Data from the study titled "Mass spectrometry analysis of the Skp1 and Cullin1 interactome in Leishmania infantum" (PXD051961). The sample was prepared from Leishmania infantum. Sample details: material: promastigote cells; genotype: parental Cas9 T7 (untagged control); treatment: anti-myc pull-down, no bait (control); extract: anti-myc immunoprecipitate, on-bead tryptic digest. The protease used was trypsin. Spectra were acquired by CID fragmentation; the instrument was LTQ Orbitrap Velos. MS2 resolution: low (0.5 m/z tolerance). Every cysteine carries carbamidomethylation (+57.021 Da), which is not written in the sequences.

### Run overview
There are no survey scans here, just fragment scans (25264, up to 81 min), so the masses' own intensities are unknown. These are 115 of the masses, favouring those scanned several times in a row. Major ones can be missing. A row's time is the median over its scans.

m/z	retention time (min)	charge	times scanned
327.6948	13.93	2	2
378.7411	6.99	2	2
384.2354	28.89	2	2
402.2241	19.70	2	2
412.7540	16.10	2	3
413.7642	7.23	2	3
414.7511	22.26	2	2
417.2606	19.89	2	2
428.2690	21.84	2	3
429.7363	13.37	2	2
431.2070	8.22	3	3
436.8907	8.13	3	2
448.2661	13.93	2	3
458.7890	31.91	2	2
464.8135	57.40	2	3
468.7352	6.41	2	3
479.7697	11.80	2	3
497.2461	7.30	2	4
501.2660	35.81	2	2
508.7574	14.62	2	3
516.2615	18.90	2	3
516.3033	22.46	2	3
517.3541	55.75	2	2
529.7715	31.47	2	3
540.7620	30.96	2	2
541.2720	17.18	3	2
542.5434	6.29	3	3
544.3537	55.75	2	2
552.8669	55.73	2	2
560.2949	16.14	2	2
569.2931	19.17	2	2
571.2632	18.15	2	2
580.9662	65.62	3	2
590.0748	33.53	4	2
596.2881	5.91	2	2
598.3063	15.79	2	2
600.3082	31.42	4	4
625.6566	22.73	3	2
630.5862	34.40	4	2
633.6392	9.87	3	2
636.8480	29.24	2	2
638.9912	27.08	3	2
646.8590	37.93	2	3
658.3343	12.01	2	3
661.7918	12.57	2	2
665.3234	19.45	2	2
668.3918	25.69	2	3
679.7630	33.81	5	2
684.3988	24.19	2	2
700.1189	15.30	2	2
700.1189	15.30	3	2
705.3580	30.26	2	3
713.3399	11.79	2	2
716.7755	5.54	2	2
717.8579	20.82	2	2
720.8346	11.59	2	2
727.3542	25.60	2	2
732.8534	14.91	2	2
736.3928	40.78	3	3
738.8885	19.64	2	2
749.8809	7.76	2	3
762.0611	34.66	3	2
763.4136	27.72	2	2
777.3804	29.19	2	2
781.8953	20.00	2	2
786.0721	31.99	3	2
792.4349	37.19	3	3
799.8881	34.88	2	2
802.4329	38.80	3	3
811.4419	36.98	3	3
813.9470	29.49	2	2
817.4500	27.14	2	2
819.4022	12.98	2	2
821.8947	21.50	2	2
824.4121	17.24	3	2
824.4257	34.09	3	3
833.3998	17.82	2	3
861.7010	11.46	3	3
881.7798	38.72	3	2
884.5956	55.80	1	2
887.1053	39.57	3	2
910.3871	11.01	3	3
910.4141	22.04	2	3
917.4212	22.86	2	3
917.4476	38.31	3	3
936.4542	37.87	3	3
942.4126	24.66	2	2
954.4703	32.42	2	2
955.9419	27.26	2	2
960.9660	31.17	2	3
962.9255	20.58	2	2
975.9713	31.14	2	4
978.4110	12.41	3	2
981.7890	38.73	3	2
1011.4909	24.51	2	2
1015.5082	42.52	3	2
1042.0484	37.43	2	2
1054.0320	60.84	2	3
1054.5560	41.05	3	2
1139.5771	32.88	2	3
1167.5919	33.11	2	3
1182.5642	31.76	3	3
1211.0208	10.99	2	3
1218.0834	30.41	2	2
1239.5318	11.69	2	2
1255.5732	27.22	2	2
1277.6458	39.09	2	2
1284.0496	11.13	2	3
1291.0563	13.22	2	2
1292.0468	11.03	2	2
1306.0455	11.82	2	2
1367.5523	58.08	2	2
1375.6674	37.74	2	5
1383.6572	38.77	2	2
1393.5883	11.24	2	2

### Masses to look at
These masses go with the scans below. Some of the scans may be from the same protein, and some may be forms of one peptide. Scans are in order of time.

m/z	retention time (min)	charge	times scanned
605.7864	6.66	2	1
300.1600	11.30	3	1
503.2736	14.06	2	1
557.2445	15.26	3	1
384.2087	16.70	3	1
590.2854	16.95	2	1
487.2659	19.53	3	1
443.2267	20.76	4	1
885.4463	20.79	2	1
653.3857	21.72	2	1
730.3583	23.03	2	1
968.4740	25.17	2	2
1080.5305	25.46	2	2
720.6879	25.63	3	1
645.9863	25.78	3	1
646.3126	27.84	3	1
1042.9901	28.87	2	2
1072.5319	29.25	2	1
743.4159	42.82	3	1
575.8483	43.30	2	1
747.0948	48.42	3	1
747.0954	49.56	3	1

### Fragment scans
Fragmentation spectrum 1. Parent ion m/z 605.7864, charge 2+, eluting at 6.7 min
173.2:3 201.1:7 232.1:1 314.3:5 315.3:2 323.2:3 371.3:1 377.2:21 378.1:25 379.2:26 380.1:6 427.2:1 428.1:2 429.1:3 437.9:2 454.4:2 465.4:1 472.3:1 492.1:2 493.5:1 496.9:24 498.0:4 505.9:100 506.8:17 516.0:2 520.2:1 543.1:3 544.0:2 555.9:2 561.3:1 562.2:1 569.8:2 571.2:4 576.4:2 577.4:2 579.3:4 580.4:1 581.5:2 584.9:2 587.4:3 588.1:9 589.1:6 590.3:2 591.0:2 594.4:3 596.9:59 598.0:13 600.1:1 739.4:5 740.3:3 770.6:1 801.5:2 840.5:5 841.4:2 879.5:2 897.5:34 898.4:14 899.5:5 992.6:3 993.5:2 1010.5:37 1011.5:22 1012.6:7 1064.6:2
What it could be:
- TVIGTCSSEEK | very strong
Explained peaks:
- 505.9: y9(2+)
- 596.9: prec-18(2+)
- 1010.5: y9
- 897.5: y8
- 496.9: y9-18(2+)
- 1011.5: y9 13C
- 898.4: y8 13C
- 201.1: b2
- 314.3: b3
- 840.5: y7
- 739.4: y6
- 579.3: y5
- 740.3: y6 13C
- 992.6: y9-18
- 173.2: a2
- 841.4: y7 13C
- 580.4: y5 13C
- 472.3: b5

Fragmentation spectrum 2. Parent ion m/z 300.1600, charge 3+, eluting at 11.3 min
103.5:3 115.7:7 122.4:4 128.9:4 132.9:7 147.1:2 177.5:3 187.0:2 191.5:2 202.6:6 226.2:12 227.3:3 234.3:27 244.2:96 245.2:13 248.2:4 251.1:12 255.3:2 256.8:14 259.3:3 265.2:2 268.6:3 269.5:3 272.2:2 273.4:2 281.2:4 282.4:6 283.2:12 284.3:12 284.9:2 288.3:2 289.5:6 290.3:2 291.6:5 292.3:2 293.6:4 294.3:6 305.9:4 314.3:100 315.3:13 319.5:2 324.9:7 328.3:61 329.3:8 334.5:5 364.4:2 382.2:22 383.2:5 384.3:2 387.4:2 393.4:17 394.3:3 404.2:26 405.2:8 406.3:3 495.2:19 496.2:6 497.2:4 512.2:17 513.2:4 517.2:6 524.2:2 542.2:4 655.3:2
What it could be:
- LHMLCPK | very strong
Explained peaks:
- 244.2: y2
- 328.3: b5(2+)
- 404.2: y3
- 382.2: b3
- 495.2: b4
- 393.4: y6(2+)
- 226.2: y2-18
- 251.1: b2
- 405.2: y3 13C
- 496.2: b4 13C
- 517.2: y4
- 383.2: b3 13C
- 248.2: b4(2+)
- 259.3: y4(2+)
- 147.1: y1
- 655.3: b5

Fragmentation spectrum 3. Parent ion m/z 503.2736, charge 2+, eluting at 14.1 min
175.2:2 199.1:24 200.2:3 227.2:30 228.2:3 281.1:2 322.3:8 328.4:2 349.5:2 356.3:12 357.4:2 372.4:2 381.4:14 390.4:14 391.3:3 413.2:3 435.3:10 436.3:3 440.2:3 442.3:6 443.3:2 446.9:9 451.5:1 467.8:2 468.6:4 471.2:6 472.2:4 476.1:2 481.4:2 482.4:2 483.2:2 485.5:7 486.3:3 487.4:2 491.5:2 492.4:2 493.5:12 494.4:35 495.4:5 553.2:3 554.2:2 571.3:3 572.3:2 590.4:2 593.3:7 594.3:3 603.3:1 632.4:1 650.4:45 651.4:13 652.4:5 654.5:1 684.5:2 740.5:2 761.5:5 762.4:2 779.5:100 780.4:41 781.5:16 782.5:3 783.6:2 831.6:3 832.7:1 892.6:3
What it could be:
- LLEGSAIM(+15.99)R | very strong
Explained peaks:
- 779.5: y7
- 650.4: y6
- 780.4: y7 13C
- 494.4: prec-18(2+)
- 227.2: b2
- 199.1: a2
- 381.4: y7-18(2+)
- 390.4: y7(2+)
- 651.4: y6 13C
- 356.3: b3
- 435.3: y3
- 446.9: y8(2+)
- 322.3: y2
- 593.3: y5
- 892.6: y8
- 594.3: y5 13C
- 436.3: y3 13C
- 571.3: b6
- 831.6: b8
- 413.2: b4
- 357.4: b3 13C
- 328.4: a3
- 684.5: b7
- 482.4: b5-18
- 175.2: y1
- 832.7: b8 13C

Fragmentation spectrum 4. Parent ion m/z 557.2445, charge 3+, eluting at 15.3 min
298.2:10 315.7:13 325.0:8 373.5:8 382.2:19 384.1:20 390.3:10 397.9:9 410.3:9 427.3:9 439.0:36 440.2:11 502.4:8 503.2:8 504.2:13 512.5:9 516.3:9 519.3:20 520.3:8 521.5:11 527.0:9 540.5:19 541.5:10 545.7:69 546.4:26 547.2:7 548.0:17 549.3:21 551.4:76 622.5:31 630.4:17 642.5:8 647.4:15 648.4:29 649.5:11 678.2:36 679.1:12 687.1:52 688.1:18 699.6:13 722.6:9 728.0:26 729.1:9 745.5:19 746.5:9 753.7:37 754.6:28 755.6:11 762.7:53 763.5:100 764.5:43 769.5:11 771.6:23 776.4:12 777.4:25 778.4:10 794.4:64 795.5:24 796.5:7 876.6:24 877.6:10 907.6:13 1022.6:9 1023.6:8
What it could be:
- CHEYGFLDEEKDK | very strong
Explained peaks:
- 763.5: y6
- 551.4: prec-18(3+)
- 794.4: b6
- 762.7: b12(2+)
- 687.1: y11(2+)
- 764.5: y6 13C
- 439.0: y7(2+)
- 622.5: y10(2+)
- 648.4: y5
- 795.5: b6 13C
- 876.6: y7
- 519.3: y4
- 382.2: y6(2+)
- 647.4: b5
- 907.6: b7
- 649.5: y5 13C
- 298.2: b2
- 390.3: y3
- 877.6: y7 13C
- 512.5: y8(2+)
- 397.9: b6(2+)
- 1022.6: b8
- 427.3: b3
- 502.4: y4-17
- 1023.6: y8
- 520.3: y4 13C

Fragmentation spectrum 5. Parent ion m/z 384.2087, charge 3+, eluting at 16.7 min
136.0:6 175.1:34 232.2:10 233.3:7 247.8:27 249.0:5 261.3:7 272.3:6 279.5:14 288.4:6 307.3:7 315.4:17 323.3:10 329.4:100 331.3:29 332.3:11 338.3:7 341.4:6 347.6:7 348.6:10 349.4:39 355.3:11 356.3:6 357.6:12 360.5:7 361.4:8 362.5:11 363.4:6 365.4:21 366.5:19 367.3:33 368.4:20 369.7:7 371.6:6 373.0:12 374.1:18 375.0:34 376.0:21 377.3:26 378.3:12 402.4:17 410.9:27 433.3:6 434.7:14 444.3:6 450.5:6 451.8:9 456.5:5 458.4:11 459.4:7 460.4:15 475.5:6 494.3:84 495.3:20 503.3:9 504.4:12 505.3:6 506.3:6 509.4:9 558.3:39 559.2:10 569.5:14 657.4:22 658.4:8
What it could be:
- RTWNVYVGR | very strong
Explained peaks:
- 329.4: b5(2+)
- 494.3: y4
- 558.3: b4
- 175.1: y1
- 331.3: y3
- 247.8: y4(2+)
- 410.9: b6(2+)
- 657.4: b5
- 495.3: y4 13C
- 460.4: b7(2+)
- 559.2: b4 13C
- 232.2: y2
- 658.4: b5 13C
- 136.0: Imm-Y
- 444.3: b3

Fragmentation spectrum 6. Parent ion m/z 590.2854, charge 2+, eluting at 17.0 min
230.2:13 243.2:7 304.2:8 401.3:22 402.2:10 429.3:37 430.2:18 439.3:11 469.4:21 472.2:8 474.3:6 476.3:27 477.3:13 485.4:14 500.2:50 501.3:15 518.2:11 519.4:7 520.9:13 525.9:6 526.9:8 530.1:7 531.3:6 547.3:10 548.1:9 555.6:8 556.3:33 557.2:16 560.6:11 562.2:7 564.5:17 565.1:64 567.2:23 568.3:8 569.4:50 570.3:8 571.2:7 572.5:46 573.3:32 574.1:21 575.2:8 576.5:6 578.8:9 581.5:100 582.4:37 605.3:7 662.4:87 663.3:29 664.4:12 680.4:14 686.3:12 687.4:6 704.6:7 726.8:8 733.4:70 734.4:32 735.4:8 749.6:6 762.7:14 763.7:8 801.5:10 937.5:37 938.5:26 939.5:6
What it could be:
- ELGFAGETAER | very strong
Explained peaks:
- 581.5: prec-18(2+)
- 662.4: y6
- 733.4: y7
- 500.2: b5-18
- 937.5: y9
- 429.3: b4-18
- 734.4: y7 13C
- 663.3: y6 13C
- 476.3: y4
- 938.5: y9 13C
- 469.4: y9(2+)
- 501.3: b5-18 13C
- 686.3: b7-18
- 518.2: b5
- 304.2: y2
- 605.3: y5
- 704.6: b7
- 243.2: b2
- 687.4: b7-18 13C
- 525.9: y10(2+)

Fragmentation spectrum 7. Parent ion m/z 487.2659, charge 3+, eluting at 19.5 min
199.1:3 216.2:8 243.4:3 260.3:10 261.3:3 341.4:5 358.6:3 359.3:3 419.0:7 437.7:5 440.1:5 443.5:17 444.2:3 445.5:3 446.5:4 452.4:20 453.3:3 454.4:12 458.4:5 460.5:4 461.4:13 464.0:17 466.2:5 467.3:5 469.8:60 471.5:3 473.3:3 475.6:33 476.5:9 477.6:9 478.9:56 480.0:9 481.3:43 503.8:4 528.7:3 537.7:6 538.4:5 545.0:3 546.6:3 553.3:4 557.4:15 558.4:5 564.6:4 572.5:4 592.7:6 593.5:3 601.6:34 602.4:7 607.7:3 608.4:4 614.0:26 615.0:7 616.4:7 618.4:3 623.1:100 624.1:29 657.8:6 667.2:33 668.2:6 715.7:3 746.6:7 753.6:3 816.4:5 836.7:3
What it could be:
- SQGIHTPWVLGHK | very strong
Explained peaks:
- 623.1: y11(2+)
- 481.3: prec-18(3+)
- 614.0: y11-18(2+)
- 454.4: y4 or b8(2+)
- 216.2: b2
- 553.3: y5
- 836.7: y7

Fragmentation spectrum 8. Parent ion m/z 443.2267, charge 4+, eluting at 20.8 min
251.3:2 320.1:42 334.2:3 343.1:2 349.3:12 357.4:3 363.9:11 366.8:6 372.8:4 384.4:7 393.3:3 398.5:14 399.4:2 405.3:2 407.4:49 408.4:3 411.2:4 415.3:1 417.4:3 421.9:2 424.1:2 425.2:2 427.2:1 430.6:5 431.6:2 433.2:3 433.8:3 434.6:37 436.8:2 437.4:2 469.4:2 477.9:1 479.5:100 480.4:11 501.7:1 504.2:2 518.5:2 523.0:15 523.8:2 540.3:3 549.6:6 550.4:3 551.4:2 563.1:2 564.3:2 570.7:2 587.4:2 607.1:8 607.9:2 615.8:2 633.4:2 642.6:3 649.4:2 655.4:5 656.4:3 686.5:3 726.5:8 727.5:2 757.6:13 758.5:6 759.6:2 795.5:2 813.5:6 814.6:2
What it could be:
- HIAFADASPFGNGRPGR | very strong
Explained peaks:
- 479.5: y9(2+)
- 407.4: b8(2+)
- 320.1: y9(3+)
- 434.6: y13(3+)
- 523.0: y10(2+)
- 398.5: b8-18(2+)
- 349.3: y10(3+)
- 363.9: b7(2+)
- 726.5: b7
- 813.5: b8
- 655.4: b6
- 540.3: b5
- 727.5: b7 13C
- 469.4: b4
- 814.6: b8 13C

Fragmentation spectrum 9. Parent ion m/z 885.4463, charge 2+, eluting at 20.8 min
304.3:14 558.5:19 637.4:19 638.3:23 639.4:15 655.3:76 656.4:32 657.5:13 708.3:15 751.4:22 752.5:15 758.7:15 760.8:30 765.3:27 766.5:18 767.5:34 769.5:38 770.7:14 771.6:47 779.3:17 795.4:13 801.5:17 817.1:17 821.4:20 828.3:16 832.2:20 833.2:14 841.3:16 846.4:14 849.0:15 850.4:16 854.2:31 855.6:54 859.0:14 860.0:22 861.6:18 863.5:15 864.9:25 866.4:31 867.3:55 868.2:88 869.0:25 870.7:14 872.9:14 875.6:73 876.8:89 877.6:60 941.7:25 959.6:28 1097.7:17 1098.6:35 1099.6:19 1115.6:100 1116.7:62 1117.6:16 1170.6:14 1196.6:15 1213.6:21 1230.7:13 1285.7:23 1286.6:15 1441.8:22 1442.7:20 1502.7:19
What it could be:
- HIAFADASPFGNGRPGR | very strong
Explained peaks:
- 1115.6: y11
- 876.8: prec-18(2+)
- 655.3: b6
- 1116.7: y11 13C
- 1285.7: b13
- 1441.8: b14
- 1213.6: y12-17
- 1442.7: b14 13C
- 558.5: y11(2+)
- 637.4: b6-18
- 1502.7: y15-17
- 817.1: y16(2+)
- 708.3: b7-18
- 1286.6: b13 13C
- 304.3: b3-18
- 795.4: b8-18
- 1230.7: y12

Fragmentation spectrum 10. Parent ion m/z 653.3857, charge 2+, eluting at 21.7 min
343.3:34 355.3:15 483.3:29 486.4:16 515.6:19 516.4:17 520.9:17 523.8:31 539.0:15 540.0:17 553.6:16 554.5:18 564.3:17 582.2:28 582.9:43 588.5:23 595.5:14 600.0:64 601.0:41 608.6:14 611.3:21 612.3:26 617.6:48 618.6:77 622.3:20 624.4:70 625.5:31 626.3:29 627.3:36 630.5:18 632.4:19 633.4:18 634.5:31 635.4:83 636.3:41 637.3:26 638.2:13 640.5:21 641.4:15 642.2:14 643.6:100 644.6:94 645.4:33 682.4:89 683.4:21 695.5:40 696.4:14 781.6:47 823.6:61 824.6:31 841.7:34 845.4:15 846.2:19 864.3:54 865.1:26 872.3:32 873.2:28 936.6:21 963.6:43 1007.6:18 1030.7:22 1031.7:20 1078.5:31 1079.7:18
What it could be:
- VQAAIQAPALPAR | very strong
Explained peaks:
- 682.4: b7
- 624.4: y6
- 823.6: y8
- 963.6: b10
- 695.5: y7
- 343.3: y3
- 824.6: y8 13C
- 625.5: y6 13C
- 1078.5: y11
- 483.3: b5
- 936.6: y9
- 683.4: b7 13C
- 611.3: b6
- 1007.6: y10
- 1079.7: y11 13C
- 540.0: y11(2+)
- 696.4: y7 13C

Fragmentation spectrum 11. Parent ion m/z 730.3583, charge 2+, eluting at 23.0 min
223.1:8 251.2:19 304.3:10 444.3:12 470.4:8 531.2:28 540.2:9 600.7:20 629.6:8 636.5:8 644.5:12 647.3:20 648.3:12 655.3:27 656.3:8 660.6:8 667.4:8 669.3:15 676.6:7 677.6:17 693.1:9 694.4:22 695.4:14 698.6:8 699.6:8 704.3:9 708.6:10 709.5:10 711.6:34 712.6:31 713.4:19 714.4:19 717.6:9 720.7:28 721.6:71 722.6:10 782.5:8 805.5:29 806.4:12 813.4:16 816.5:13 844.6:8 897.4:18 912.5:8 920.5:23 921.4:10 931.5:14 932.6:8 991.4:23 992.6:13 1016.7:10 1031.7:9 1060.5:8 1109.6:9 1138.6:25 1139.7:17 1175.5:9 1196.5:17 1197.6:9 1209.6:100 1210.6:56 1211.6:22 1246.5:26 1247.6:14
Against scan 8, this peptide measures about 310.18 Da lighter. Recurring here: that scan's b5, b6 and b8.
What it could be:
- HIAFADASPFGNGR | strong
Explained peaks:
- 1209.6: y12
- 721.6: prec-18(2+)
- 1210.6: y12 13C
- 805.5: y8
- 655.3: b6
- 1138.6: y11
- 920.5: y9
- 991.4: y10
- 647.3: y6
- 251.2: b2
- 1139.7: y11 13C
- 813.4: b8
- 992.6: y10 13C
- 806.4: y8 13C
- 921.4: y9 13C
- 304.3: b3-18
- 540.2: b5
- 223.1: a2
- 656.3: b6 13C

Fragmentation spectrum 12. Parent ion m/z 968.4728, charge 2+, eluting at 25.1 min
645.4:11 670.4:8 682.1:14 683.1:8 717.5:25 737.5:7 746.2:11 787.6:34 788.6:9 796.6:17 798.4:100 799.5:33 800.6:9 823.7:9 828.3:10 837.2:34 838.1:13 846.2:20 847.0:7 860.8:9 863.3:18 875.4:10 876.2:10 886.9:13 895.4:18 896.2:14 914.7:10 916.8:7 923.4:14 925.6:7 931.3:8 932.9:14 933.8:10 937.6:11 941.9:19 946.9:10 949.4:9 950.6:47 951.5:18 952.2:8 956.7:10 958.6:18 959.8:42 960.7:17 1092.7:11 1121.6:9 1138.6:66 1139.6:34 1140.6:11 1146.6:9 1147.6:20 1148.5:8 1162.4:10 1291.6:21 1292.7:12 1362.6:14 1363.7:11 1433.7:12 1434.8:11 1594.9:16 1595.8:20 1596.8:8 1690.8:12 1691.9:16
What it could be:
- NARPPFDCGFEAAGTVVK | very strong
Explained peaks:
- 798.4: b7
- 1138.6: y11
- 959.8: prec-18(2+)
- 1139.6: y11 13C
- 799.5: b7 13C
- 717.5: b13(2+)
- 1291.6: b11
- 1595.8: y15 13C
- 1594.9: y15
- 1362.6: b12
- 1433.7: b13
- 1292.7: b11 13C
- 1690.8: b16
- 1434.8: b13 13C
- 645.4: y7
- 1363.7: b12 13C
- 1121.6: y11-17

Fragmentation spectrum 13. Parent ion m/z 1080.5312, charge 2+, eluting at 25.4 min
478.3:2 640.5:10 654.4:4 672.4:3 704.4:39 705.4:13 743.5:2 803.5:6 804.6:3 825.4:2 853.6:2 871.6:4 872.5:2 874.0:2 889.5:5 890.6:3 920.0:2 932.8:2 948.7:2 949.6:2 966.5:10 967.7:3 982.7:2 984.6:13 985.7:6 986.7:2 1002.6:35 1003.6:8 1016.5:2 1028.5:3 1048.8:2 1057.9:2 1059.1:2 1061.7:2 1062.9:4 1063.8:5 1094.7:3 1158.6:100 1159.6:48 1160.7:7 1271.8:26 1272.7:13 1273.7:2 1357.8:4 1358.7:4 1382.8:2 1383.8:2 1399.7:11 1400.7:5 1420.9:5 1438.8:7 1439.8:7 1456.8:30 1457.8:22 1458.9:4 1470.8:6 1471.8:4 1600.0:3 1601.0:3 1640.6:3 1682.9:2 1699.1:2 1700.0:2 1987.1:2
What it could be:
- SSTSVVEAQLPEEVPEGM(+15.99)VR | very strong
Explained peaks:
- 1158.6: y10
- 1159.6: y10 13C
- 704.4: y6
- 1002.6: b10
- 1456.8: b14
- 1271.8: y11
- 1457.8: b14 13C
- 984.6: b10-18
- 705.4: y6 13C
- 1272.7: y11 13C
- 1399.7: y12
- 1003.6: b10 13C
- 1438.8: b14-18
- 803.5: y7
- 1470.8: y13
- 889.5: b9
- 1400.7: y12 13C
- 1357.8: b13
- 871.6: b9-18
- 1358.7: b13 13C
- 1471.8: y13 13C
- 890.6: b9 13C
- 1600.0: y14
- 1601.0: y14 13C
- 804.6: y7 13C
- 672.4: b7-18
- 478.3: y4
- 1061.7: y9
- 743.5: b8-18
- 1682.9: b16

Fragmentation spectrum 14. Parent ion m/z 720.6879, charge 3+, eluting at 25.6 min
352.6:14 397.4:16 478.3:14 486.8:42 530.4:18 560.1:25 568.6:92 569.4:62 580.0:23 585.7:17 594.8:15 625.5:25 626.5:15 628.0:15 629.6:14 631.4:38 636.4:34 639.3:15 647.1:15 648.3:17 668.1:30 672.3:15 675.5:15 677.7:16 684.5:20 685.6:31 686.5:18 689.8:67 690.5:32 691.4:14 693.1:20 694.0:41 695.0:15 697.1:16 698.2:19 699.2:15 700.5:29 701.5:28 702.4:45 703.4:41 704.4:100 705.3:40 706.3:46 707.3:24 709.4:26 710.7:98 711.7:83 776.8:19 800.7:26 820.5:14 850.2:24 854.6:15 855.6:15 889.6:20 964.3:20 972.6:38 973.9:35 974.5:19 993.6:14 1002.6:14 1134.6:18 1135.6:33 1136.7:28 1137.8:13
The same neutral mass as scan 13, at another charge and at about the same time. Shared peaks include scan 13's b9, b10, y4 and y6.
What it could be:
- SSTSVVEAQLPEEVPEGM(+15.99)VR | strong
Explained peaks:
- 704.4: y6
- 705.3: y6 13C
- 636.4: y11(2+)
- 690.5: b7
- 700.5: y12(2+)
- 800.7: y14(2+)
- 850.2: y15(2+)
- 580.0: y10(2+)
- 889.6: b9
- 672.3: b7-18
- 478.3: y4
- 1002.6: b10
- 691.4: b7 13C
- 993.6: y18(2+) or b19(2+)

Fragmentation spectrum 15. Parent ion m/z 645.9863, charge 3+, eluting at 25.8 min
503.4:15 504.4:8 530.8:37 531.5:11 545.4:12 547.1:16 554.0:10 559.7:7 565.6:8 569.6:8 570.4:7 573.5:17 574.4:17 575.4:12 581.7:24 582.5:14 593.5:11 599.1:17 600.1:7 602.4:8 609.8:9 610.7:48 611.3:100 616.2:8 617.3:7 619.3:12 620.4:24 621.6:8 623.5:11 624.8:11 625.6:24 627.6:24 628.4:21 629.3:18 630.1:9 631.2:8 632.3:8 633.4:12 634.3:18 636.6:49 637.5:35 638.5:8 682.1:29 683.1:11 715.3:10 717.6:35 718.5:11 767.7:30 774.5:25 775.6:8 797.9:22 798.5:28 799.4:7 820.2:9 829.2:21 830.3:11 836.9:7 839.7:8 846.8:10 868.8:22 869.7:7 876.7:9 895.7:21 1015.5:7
What it could be:
- NARPPFDCGFEAAGTVVK | strong
Explained peaks:
- 717.6: b13(2+)
- 682.1: b12(2+)
- 798.5: b7
- 774.5: y8
- 581.7: b10(2+)
- 797.9: y15(2+)
- 895.7: b17(2+)
- 574.4: y6
- 503.4: y5
- 775.6: y8 13C
- 799.4: b7 13C
- 836.9: b16-18(2+)
- 1015.5: b9

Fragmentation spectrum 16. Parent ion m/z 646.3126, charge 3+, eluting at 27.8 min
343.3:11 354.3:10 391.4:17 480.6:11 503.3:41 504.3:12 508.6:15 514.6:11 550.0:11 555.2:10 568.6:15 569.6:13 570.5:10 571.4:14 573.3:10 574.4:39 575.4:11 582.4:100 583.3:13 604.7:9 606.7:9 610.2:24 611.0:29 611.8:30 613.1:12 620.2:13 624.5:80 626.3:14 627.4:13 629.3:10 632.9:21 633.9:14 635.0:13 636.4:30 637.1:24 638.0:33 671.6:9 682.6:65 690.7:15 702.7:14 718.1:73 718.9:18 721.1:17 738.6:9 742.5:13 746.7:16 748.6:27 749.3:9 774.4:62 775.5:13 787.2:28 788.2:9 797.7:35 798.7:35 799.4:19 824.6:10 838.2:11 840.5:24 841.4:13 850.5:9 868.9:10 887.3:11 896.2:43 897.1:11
Against scan 15, this peptide measures about 0.98 Da heavier. The peaks in common include scan 15's b13(2+), y5, y6, y8 and y15(2+).
What it could be:
- N(+0.98)ARPPFDCGFEAAGTVVK | strong
- NAR(+0.98)PPFDCGFEAAGTVVK | very weak
Explained peaks (top candidate):
- 582.4: b10(2+)
- 718.1: b13(2+)
- 682.6: b12(2+)
- 774.4: y8
- 896.2: b17(2+)
- 503.3: y5
- 574.4: y6
- 797.7: y15(2+)
- 638.0: b11-18(2+)
- 799.4: b7
- 746.7: b14(2+)
- 508.6: b9(2+)
- 775.5: y8 13C
- 504.3: y5 13C
- 575.4: y6 13C
- 749.3: y14(2+)

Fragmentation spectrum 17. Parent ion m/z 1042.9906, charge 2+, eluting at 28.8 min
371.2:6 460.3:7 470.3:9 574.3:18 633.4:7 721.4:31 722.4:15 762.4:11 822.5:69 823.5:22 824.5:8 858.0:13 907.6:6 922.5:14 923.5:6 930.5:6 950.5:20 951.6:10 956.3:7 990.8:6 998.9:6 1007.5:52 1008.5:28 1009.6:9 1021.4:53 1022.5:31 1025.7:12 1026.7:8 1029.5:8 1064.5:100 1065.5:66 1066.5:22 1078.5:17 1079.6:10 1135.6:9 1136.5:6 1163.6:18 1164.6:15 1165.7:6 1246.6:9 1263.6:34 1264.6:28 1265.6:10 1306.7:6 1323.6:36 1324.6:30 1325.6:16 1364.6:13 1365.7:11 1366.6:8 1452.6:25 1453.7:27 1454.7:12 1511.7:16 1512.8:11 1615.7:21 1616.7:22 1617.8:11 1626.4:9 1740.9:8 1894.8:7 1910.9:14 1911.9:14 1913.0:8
What it could be:
- GVDVVYECVGGQTFNDAVR | very strong
Explained peaks:
- 1064.5: y10
- 822.5: y7
- 1065.5: y10 13C
- 1021.4: b9
- 1007.5: y9
- 1323.6: y12
- 1263.6: b12
- 721.4: y6
- 1022.5: b9 13C
- 1324.6: y12 13C
- 1008.5: y9 13C
- 1264.6: b12 13C
- 1453.7: y13 13C
- 1452.6: y13
- 1616.7: y14 13C
- 823.5: y7 13C
- 1615.7: y14
- 950.5: y8
- 1163.6: y11
- 574.3: y5
- 1078.5: b10
- 1511.7: b14
- 722.4: y6 13C
- 1164.6: y11 13C
- 1910.9: b18
- 922.5: b8
- 858.0: y15(2+)
- 1364.6: b13
- 762.4: b7
- 1365.7: b13 13C
- 1512.8: b14 13C
- 951.6: y8 13C
- 1079.6: b10 13C
- 470.3: b5
- 1246.6: b12-17
- 1135.6: b11
- 1740.9: b16
- 460.3: y4
- 633.4: b6
- 907.6: y16(2+)
- 1136.5: b11 13C
- 923.5: b8 13C
- 1306.7: y12-17
- 371.2: b4

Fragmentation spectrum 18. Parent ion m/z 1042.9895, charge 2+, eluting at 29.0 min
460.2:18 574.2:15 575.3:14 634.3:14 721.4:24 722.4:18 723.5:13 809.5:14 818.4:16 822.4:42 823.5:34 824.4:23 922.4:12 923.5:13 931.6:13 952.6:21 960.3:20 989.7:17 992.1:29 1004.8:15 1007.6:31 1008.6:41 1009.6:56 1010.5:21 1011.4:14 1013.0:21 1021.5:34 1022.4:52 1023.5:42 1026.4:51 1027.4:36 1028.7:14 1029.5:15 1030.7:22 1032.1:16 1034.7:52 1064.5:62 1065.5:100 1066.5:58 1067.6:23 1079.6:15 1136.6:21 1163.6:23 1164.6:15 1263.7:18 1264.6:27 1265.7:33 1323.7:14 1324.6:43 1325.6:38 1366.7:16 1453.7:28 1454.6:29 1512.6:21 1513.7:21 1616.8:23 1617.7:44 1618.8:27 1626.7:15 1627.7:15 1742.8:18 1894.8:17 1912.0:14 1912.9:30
Same precursor as scan 17 and at about the same time. Recurring here: that scan's y4, y5, y6, y7, y9, y10, y11 and y12.
What it could be:
- GVDVVYECVGGQTFNDAVR | strong
Explained peaks:
- 1064.5: y10
- 822.4: y7
- 1021.5: b9
- 1007.6: y9
- 721.4: y6
- 1163.6: y11
- 1263.7: b12
- 460.2: y4
- 574.2: y5
- 1164.6: y11 13C
- 1912.0: y17-17
- 1323.7: y12
- 922.4: b8

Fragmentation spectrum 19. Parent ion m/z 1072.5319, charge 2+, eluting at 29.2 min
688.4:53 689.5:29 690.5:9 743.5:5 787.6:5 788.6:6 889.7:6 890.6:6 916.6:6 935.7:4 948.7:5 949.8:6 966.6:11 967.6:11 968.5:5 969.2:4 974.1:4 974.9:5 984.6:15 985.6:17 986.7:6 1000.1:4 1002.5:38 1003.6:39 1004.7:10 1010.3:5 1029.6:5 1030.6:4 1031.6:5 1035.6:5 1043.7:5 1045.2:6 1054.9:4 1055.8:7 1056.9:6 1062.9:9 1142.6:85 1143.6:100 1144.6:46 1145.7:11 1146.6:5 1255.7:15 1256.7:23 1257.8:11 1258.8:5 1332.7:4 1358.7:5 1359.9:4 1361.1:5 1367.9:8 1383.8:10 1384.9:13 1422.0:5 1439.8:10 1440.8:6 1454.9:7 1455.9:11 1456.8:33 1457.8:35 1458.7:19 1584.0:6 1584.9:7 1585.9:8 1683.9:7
Relative to scan 13, the neutral mass is about 16.00 Da lighter. The peaks in common include scan 13's b10 and b14. Shifted by that mass: that scan's y6 to 688.4, y7 to 787.6, y10 to 1142.6, y11 to 1255.7, y12 to 1383.8.
What it could be:
- SSTSVVEAQLPEEVPEGMVR | very strong
Explained peaks:
- 1142.6: y10
- 688.4: y6
- 1002.5: b10
- 1457.8: b14 13C
- 1456.8: b14
- 689.5: y6 13C
- 985.6: y18(2+) or b10-17
- 984.6: b10-18
- 1255.7: y11
- 1439.8: b14-17
- 1383.8: y12
- 1454.9: y13
- 1440.8: b14-17 13C
- 916.6: y8
- 1584.0: y14
- 787.6: y7
- 743.5: b8-18

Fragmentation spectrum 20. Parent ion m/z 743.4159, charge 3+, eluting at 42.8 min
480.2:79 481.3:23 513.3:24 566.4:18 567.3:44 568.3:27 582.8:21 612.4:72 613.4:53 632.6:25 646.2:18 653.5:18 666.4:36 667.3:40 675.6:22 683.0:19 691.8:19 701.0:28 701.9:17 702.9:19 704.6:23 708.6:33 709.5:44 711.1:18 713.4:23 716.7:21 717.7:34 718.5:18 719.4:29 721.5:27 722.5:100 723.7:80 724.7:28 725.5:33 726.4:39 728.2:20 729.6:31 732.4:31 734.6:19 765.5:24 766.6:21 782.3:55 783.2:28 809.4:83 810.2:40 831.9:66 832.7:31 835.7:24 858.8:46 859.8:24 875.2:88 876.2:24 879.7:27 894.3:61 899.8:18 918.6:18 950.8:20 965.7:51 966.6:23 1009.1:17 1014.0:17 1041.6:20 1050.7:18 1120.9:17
What it could be:
- VTQLAVPANAAGAVSLVVSFEGK | very strong
Explained peaks:
- 875.2: b19(2+)
- 809.4: y17(2+)
- 480.2: y4
- 612.4: b6
- 831.9: b18(2+)
- 894.3: y19(2+)
- 782.3: b17(2+)
- 965.7: y9 or b10
- 858.8: y18(2+)
- 567.3: y5
- 709.5: b7
- 666.4: y6
- 732.4: b16(2+)
- 632.6: y13(2+) or b14(2+)
- 765.5: y7
- 513.3: b5
- 481.3: y4 13C
- 582.8: b13(2+)
- 1041.6: b22(2+)
- 950.8: y20(2+)

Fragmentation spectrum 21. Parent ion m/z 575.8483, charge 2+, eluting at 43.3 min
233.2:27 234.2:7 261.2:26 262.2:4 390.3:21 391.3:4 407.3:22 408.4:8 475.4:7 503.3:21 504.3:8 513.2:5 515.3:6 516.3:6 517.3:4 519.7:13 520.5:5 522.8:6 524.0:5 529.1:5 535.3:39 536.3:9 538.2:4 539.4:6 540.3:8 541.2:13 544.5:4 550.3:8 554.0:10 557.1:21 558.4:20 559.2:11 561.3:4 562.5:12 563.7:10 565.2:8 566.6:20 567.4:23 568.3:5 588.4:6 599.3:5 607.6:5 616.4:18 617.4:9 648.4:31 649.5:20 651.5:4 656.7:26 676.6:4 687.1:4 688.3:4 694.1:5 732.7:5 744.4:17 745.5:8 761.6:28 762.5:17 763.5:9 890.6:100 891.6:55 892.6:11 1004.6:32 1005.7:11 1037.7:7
What it could be:
- LFELIQFLK | very strong
Explained peaks:
- 890.6: y7
- 535.3: y4
- 1004.6: b8
- 648.4: y5
- 761.6: y6
- 233.2: a2
- 261.2: b2
- 407.3: y3
- 390.3: b3
- 503.3: b4
- 616.4: b5
- 762.5: y6 13C
- 744.4: b6
- 1005.7: b8 13C
- 536.3: y4 13C
- 617.4: b5 13C
- 745.5: b6 13C
- 504.3: b4 13C
- 408.4: y3 13C
- 1037.7: y8
- 588.4: a5
- 391.3: b3 13C

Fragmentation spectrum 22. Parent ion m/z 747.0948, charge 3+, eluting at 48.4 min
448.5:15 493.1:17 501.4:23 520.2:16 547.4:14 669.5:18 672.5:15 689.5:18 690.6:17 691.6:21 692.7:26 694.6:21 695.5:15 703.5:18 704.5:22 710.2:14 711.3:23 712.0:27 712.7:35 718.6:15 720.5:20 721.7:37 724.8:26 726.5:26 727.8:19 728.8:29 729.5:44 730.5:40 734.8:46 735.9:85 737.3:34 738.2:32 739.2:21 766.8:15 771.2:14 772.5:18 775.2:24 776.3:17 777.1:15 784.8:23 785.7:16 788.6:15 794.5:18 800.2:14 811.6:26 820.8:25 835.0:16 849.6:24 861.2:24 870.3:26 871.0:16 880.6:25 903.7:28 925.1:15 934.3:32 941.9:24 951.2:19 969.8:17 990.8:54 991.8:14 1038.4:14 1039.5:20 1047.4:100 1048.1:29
What it could be:
- KDDVALVTAAAGGTGQIAVQLLK | strong
Explained peaks:
- 1047.4: b22(2+)
- 990.8: b21(2+)
- 934.3: b20(2+)
- 870.3: b19(2+)
- 820.8: b18(2+)
- 501.4: y4
- 969.8: y9

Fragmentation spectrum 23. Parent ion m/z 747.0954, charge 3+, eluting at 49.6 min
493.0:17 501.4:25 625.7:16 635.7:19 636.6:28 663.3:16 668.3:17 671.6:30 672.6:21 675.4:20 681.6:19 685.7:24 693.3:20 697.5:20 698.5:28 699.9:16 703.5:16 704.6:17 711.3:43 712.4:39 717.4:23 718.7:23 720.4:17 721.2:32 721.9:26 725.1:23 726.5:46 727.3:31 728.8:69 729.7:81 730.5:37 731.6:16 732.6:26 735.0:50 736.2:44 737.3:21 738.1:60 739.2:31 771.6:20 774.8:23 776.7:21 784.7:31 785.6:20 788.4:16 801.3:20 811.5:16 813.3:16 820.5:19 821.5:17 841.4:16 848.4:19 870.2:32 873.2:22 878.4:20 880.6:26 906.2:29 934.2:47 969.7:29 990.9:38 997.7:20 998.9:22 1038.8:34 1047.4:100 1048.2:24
The same precursor as scan 22. Recurring here: that scan's b18(2+), b19(2+), b20(2+), b21(2+), b22(2+), y4 and y9.
What it could be:
- KDDVALVTAAAGGTGQIAVQLLK | very strong
Explained peaks:
- 1047.4: b22(2+)
- 728.8: b16(2+)
- 934.2: b20(2+)
- 990.9: b21(2+)
- 870.2: b19(2+)
- 784.7: y7
- 671.6: y6
- 969.7: y9
- 501.4: y4
- 998.9: y21(2+)
- 785.6: y7 13C
- 820.5: b18(2+)
- 493.0: b10(2+)

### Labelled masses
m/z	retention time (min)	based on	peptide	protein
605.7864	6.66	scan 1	TVIGTCSSEEK	Oxidoreductase_-_putative (A0A6L0Y2L2)
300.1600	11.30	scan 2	LHMLCPK	Oxidoreductase_-_putative (A0A6L0Y2L2)
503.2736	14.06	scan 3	LLEGSAIM(+15.99)R	Small ribosomal subunit protein uS4 (A0A6L0XRV2)
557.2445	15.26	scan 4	CHEYGFLDEEKDK	Small ribosomal subunit protein uS4 (A0A6L0XRV2)
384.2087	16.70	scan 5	RTWNVYVGR	Histone H2B (A4HY42)
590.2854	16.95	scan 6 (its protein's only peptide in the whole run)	ELGFAGETAER	Succinate--CoA ligase [ADP-forming] subunit beta, mitochondrial (A0A6L0XSA4) (rests on one peptide)
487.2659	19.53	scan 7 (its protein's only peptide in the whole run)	SQGIHTPWVLGHK	60S_ribosomal_protein_L34_-_putative (A0A6L0XA50) (rests on one peptide)
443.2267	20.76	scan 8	HIAFADASPFGNGRPGR	Small ribosomal subunit protein uS4 (A0A6L0XRV2)
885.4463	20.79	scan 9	HIAFADASPFGNGRPGR	Small ribosomal subunit protein uS4 (A0A6L0XRV2)
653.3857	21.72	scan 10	VQAAIQAPALPAR	Kinesin-like protein (A0A6L0WY71)
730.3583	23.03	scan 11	HIAFADASPFGNGR	Small ribosomal subunit protein uS4 (A0A6L0XRV2)
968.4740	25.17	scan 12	NARPPFDCGFEAAGTVVK	Oxidoreductase_-_putative (A0A6L0Y2L2)
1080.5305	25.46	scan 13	SSTSVVEAQLPEEVPEGM(+15.99)VR	Oxidoreductase_-_putative (A0A6L0Y2L2)
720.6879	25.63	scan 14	SSTSVVEAQLPEEVPEGM(+15.99)VR	Oxidoreductase_-_putative (A0A6L0Y2L2)
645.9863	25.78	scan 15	NARPPFDCGFEAAGTVVK	Oxidoreductase_-_putative (A0A6L0Y2L2)
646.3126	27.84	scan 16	N(+0.98)ARPPFDCGFEAAGTVVK (site uncertain)	Oxidoreductase_-_putative (A0A6L0Y2L2)
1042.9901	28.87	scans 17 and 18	GVDVVYECVGGQTFNDAVR	Oxidoreductase_-_putative (A0A6L0Y2L2)
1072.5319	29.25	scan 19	SSTSVVEAQLPEEVPEGMVR	Oxidoreductase_-_putative (A0A6L0Y2L2)
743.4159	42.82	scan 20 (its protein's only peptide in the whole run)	VTQLAVPANAAGAVSLVVSFEGK	Putative nucleolar RNA-binding protein (A4HTC3) (rests on one peptide)
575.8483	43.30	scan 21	LFELIQFLK	Kinesin-like protein (A0A6L0WY71)
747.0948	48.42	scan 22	KDDVALVTAAAGGTGQIAVQLLK	Oxidoreductase_-_putative (A0A6L0Y2L2)
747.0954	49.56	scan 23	KDDVALVTAAAGGTGQIAVQLLK	Oxidoreductase_-_putative (A0A6L0Y2L2)

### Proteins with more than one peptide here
- Scans 1, 2, 12, 13, 14, 15, 16, 17, 18, 19, 22 and 23: 6 peptides of Oxidoreductase_-_putative (LINF_360050900, A0A6L0Y2L2). These scans cover residues 21-40, 63-80, 145-167, 173-183 and 207-232 of its 340 residues.
- Scans 3, 4, 8, 9 and 11: 4 peptides of Small ribosomal subunit protein uS4 (LINF_070012400, A0A6L0XRV2). These scans cover residues 69-77, 79-91 and 154-170 of its 190 residues.
- Scans 10 and 21: 2 peptides of Kinesin-like protein (LINF_130021600, A0A6L0WY71). These scans cover residues 54-62 and 97-109 of its 728 residues.